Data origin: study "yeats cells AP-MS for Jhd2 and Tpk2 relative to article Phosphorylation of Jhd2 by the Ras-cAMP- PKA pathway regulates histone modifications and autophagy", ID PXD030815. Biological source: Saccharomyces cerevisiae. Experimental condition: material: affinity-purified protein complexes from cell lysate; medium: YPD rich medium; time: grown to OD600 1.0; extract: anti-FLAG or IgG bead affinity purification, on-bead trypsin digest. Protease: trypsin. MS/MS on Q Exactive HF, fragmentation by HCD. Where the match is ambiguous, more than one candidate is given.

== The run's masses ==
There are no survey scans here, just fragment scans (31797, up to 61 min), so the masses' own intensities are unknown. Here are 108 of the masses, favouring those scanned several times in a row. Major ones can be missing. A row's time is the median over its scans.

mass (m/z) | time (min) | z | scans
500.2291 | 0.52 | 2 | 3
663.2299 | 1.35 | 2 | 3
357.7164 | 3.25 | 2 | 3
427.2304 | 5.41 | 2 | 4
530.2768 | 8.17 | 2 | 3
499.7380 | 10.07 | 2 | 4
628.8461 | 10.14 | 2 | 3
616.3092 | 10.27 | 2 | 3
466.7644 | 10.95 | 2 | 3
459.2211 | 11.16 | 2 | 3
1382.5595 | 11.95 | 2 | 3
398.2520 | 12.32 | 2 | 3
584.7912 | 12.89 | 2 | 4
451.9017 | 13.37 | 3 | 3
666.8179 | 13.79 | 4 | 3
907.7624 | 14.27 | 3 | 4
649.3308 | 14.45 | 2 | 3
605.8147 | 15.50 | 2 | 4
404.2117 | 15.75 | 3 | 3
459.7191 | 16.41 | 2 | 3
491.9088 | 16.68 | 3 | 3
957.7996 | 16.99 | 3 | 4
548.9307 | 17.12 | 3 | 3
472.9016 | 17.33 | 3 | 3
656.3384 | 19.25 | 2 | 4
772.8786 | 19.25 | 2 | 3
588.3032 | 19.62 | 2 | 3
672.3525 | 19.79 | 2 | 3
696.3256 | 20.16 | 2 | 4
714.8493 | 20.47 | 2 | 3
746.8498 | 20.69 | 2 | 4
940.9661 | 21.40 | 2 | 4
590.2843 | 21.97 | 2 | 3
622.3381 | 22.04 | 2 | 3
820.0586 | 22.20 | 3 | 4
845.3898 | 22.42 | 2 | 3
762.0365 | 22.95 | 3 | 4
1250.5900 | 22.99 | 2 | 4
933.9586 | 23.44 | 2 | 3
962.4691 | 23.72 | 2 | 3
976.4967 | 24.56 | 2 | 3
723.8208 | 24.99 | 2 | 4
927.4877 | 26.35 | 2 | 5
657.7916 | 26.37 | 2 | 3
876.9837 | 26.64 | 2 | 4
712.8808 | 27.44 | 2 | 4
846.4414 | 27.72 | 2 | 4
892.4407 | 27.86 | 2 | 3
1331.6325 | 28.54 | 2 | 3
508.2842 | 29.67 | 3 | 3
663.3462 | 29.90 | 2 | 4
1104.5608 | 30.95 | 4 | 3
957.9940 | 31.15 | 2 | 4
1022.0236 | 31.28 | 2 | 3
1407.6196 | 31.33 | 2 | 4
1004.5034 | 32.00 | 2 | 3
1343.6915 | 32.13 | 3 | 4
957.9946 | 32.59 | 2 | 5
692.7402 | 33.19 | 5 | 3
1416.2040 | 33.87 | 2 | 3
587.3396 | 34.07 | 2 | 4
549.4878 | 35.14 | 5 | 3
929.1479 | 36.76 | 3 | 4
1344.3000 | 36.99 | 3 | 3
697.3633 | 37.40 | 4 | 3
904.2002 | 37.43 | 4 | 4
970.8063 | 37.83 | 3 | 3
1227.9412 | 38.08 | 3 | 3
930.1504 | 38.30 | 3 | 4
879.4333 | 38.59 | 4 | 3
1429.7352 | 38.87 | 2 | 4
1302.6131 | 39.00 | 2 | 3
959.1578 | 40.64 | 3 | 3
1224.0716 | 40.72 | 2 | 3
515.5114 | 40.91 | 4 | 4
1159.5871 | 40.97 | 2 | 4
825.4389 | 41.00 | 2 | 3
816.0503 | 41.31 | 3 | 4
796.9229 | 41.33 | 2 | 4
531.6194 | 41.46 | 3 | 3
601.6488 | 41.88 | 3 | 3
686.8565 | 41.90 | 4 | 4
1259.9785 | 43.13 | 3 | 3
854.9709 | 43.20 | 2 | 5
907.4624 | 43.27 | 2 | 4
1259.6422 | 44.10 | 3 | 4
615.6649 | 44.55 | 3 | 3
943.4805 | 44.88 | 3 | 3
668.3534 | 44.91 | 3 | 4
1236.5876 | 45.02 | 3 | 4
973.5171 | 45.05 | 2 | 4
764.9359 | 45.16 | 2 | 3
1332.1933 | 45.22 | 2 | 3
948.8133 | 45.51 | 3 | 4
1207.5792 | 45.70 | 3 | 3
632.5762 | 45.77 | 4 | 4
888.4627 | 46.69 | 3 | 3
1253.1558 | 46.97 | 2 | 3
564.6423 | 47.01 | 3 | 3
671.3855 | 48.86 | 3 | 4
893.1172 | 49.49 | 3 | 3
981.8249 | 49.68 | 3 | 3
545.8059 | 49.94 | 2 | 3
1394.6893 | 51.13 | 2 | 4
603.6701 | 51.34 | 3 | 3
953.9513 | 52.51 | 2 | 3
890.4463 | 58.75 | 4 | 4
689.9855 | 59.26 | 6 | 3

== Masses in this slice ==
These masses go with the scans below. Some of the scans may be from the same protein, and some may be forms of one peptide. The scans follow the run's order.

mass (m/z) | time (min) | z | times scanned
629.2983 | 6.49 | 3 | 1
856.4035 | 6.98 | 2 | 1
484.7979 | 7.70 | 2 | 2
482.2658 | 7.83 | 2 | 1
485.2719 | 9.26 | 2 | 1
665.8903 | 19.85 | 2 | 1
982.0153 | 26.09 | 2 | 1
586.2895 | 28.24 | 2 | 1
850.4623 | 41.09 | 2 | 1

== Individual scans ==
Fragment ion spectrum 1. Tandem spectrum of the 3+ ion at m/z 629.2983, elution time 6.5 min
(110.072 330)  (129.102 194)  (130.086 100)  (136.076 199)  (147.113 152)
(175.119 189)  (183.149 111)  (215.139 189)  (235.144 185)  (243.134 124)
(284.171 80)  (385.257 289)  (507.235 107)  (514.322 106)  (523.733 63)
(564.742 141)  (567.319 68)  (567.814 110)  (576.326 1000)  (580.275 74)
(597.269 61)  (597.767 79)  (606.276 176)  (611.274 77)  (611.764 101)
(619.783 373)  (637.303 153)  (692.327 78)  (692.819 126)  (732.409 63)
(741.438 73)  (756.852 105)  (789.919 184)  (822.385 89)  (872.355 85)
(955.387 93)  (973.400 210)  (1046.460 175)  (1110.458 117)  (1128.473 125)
Peptide matches: {"IENQQC[+57.0215]DQENNKPLR": "85%", "other": "15%"}
Assigned peaks:
m/z 175.119: y1
m/z 385.257: y3
m/z 741.438: y6
m/z 637.303: y10++
m/z 822.385: y13++
m/z 243.134: b2
m/z 692.327: y11-H2O++
m/z 692.819: y11-NH3++
m/z 756.852: y12-NH3++
m/z 215.139: a2

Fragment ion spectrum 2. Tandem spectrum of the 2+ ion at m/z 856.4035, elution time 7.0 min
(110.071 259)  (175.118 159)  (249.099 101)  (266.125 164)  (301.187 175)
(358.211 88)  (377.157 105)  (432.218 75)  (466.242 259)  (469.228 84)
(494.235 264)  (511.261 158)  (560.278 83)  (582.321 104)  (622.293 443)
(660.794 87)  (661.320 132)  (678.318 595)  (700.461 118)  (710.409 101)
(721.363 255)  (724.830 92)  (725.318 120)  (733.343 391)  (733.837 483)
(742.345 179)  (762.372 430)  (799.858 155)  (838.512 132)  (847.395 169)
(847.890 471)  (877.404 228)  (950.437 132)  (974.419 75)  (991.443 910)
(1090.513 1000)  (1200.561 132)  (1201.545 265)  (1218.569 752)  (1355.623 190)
Peptide matches: {"IDQHQVNDTTQQER": "99%"}
Assigned peaks:
m/z 175.118: y1
m/z 432.218: y3
m/z 560.278: y4
m/z 661.320: y5
m/z 762.372: y6
m/z 877.404: y7
m/z 991.443: y8
m/z 1090.513: y9
m/z 1218.569: y10
m/z 1355.623: y11
m/z 678.318: y11++
m/z 742.345: y12++
m/z 799.858: y13++
m/z 494.235: b4
m/z 622.293: b5
m/z 721.363: b6
m/z 950.437: b8
m/z 974.419: y8-NH3
m/z 1200.561: y10-H2O
m/z 1201.545: y10-NH3
m/z 733.343: y12-H2O++
m/z 733.837: y12-NH3++
m/z 466.242: a4
m/z 847.395: prec-H2O++
m/z 847.890: prec-NH3++
m/z 266.125: int(QH)
m/z 110.071: Imm-H

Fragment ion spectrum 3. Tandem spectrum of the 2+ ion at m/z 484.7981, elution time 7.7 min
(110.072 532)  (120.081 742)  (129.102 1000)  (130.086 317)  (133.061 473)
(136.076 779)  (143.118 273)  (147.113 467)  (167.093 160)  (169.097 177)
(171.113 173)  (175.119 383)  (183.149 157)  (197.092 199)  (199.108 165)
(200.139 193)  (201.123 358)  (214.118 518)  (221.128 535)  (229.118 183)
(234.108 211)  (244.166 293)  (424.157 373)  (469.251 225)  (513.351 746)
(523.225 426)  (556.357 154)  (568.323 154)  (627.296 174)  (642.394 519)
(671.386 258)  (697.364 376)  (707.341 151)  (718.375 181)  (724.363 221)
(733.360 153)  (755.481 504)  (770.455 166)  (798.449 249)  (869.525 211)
Peptide matches: {"VNIEPIRK": "99%"}
Assigned peaks:
m/z 147.113: y1
m/z 513.351: y4
m/z 642.394: y5
m/z 755.481: y6
m/z 869.525: y7
m/z 214.118: b2
m/z 129.102: y1-H2O
m/z 130.086: y1-NH3
m/z 197.092: b2-NH3

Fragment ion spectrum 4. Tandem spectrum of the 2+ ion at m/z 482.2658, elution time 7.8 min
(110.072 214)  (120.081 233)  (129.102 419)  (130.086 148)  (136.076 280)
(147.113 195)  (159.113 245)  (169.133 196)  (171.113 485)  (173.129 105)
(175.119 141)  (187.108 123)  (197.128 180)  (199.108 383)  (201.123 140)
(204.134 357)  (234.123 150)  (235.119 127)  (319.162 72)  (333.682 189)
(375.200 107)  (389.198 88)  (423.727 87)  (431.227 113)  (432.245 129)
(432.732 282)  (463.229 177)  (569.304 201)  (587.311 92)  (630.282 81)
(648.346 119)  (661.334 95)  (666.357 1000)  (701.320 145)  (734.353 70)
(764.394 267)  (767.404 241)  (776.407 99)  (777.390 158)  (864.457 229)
Peptide matches: {"VPTPHLDGK": "99%"}
Assigned peaks:
m/z 147.113: y1
m/z 204.134: y2
m/z 319.162: y3
m/z 432.245: y4
m/z 569.304: y5
m/z 666.357: y6
m/z 333.682: y6++
m/z 767.404: y7
m/z 864.457: y8
m/z 432.732: y8++
m/z 197.128: b2
m/z 129.102: y1-H2O
m/z 130.086: y1-NH3
m/z 187.108: y2-NH3
m/z 648.346: y6-H2O
m/z 375.200: y7-H2O++
m/z 423.727: y8-H2O++
m/z 169.133: a2
m/z 171.113: int(PT-CO)
m/z 199.108: int(PT)
m/z 235.119: int(PH)
m/z 463.229: int(PHLD)
m/z 661.334: int(PTPHLD)
m/z 110.072: Imm-H

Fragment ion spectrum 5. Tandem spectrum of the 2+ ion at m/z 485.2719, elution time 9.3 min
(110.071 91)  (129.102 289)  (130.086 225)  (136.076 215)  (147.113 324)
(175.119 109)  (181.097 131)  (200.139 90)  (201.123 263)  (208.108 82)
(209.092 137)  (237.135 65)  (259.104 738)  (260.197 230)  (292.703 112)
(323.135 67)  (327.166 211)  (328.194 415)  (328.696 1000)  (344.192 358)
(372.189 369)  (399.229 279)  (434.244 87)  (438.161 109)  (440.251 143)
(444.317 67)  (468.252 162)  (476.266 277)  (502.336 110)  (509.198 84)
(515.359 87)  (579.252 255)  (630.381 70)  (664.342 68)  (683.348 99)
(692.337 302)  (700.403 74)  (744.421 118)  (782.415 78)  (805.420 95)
Peptide matches: {"QPNDAAILK": "99%"}
Assigned peaks:
m/z 147.113: y1
m/z 260.197: y2
m/z 444.317: y4
m/z 515.359: y5
m/z 630.381: y6
m/z 744.421: y7
m/z 129.102: y1-H2O
m/z 130.086: y1-NH3
m/z 208.108: b2-H2O
m/z 209.092: b2-NH3
m/z 323.135: b3-NH3
m/z 438.161: b4-NH3
m/z 509.198: b5-NH3
m/z 579.252: b6-H2O
m/z 692.337: b7-H2O
m/z 805.420: b8-H2O
m/z 476.266: prec-H2O++

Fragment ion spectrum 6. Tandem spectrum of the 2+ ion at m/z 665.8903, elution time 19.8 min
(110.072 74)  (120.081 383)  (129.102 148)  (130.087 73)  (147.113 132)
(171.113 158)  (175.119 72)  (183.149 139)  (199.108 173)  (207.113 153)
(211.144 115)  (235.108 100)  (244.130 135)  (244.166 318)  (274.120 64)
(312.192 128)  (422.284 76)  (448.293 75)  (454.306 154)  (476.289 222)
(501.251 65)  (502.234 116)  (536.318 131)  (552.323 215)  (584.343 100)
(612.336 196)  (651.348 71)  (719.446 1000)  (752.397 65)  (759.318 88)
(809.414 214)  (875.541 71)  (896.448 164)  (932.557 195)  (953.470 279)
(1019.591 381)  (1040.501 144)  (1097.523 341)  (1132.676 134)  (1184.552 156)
Peptide matches: {"TPLSGGVPPAPLPK": "99%"}
Assigned peaks:
m/z 147.113: y1
m/z 244.166: y2
m/z 454.306: y4
m/z 719.446: y7
m/z 875.541: y9
m/z 932.557: y10
m/z 1019.591: y11
m/z 1132.676: y12
m/z 199.108: b2
m/z 312.192: b3
m/z 612.336: b7
m/z 129.102: y1-H2O
m/z 130.087: y1-NH3
m/z 171.113: a2
m/z 584.343: a7
m/z 183.149: int(PL-CO)
m/z 211.144: int(PL)
m/z 476.289: int(PPAPL)

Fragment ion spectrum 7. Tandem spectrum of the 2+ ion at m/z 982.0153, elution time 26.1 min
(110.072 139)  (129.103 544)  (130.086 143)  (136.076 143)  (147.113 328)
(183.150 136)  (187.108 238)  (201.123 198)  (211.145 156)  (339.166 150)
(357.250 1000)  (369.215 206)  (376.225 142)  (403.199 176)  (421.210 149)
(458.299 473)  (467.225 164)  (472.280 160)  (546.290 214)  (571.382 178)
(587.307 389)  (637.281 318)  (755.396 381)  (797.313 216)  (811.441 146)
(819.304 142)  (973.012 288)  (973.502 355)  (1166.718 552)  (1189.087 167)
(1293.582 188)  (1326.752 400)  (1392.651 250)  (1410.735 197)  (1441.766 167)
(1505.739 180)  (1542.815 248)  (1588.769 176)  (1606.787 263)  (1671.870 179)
Peptide matches: {"KYETDC[+57.0215]PLNTAVITPLK": "99%"}
Assigned peaks:
m/z 147.113: y1
m/z 357.250: y3
m/z 458.299: y4
m/z 571.382: y5
m/z 1166.718: y11
m/z 1326.752: y12
m/z 1441.766: y13
m/z 1542.815: y14
m/z 1671.870: y15
m/z 421.210: b3
m/z 637.281: b5
m/z 797.313: b6
m/z 1293.582: b11
m/z 1392.651: b12
m/z 1505.739: b13
m/z 1606.787: b14
m/z 129.103: y1-H2O
m/z 130.086: y1-NH3
m/z 403.199: b3-H2O
m/z 1588.769: b14-H2O
m/z 973.012: prec-H2O++
m/z 973.502: prec-NH3++
m/z 183.150: int(PL-CO)
m/z 211.145: int(PL)
m/z 136.076: Imm-Y

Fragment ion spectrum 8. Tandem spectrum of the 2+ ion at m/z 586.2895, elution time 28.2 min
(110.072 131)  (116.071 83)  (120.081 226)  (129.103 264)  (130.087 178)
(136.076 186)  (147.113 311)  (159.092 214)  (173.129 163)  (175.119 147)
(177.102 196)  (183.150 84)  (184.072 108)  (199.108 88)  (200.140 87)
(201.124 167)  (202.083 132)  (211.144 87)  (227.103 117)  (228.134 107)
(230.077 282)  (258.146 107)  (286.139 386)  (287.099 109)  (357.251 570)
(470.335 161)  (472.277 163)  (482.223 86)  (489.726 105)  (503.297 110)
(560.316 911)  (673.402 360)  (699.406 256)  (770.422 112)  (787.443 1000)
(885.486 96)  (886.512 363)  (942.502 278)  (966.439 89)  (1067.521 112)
Peptide matches: {"NDGWNDLPLK": "99%"}
Assigned peaks:
m/z 147.113: y1
m/z 357.251: y3
m/z 470.335: y4
m/z 699.406: y6
m/z 885.486: y7
m/z 942.502: y8
m/z 230.077: b2
m/z 287.099: b3
m/z 129.103: y1-H2O
m/z 130.087: y1-NH3
m/z 202.083: a2
m/z 159.092: Imm-W

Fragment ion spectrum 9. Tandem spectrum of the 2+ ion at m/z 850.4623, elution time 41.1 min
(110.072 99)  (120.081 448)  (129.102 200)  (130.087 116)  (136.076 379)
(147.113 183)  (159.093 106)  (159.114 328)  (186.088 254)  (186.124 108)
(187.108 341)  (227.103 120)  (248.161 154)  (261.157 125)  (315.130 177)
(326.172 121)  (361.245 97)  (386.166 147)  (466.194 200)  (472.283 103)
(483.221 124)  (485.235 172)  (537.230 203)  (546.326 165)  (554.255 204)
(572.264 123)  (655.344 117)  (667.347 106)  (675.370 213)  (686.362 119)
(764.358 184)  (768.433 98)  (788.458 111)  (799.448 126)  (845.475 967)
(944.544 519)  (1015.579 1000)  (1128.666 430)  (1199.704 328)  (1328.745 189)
Peptide matches: {"SVGQEAIAVGIENAITK": "99%"}
Assigned peaks:
m/z 147.113: y1
m/z 248.161: y2
m/z 361.245: y3
m/z 546.326: y5
m/z 675.370: y6
m/z 788.458: y7
m/z 845.475: y8
m/z 944.544: y9
m/z 1015.579: y10
m/z 1128.666: y11
m/z 1199.704: y12
m/z 1328.745: y13
m/z 187.108: b2
m/z 572.264: b6
m/z 129.102: y1-H2O
m/z 130.087: y1-NH3
m/z 483.221: b5-H2O
m/z 554.255: b6-H2O
m/z 667.347: b7-H2O
m/z 159.114: a2
m/z 186.088: int(GQ)
m/z 315.130: int(GQE)
m/z 386.166: int(GQEA)

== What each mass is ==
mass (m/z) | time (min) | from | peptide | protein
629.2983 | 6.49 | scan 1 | IENQQC[+57.0215]DQENNKPLR | CPR6
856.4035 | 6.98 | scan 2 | IDQHQVNDTTQQER | BFR1
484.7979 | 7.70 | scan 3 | VNIEPIRK | BFR1
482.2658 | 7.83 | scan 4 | VPTPHLDGK | CPR6
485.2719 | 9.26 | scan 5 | QPNDAAILK | CPR6
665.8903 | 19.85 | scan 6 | TPLSGGVPPAPLPK | SEC31
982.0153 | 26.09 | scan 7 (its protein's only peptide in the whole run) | KYETDC[+57.0215]PLNTAVITPLK | TIF34 (rests on one peptide)
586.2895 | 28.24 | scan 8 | NDGWNDLPLK | SEC31
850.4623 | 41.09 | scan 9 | SVGQEAIAVGIENAITK | PDA1

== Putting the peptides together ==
- Scans 1, 4 and 5: 3 peptides of Peptidyl-prolyl cis-trans isomerase CPR6 (CPR6, P53691). These scans cover residues 126-134, 151-165 and 338-346 of its 371 residues.
- Scans 2 and 3: 2 peptides of Nuclear segregation protein BFR1 (BFR1, P38934). These scans cover residues 41-54 and 151-158 of its 470 residues.
- Scans 6 and 8: 2 peptides of Protein transport protein SEC31 (SEC31, P38968). These scans cover residues 919-928 and 1050-1063 of its 1273 residues.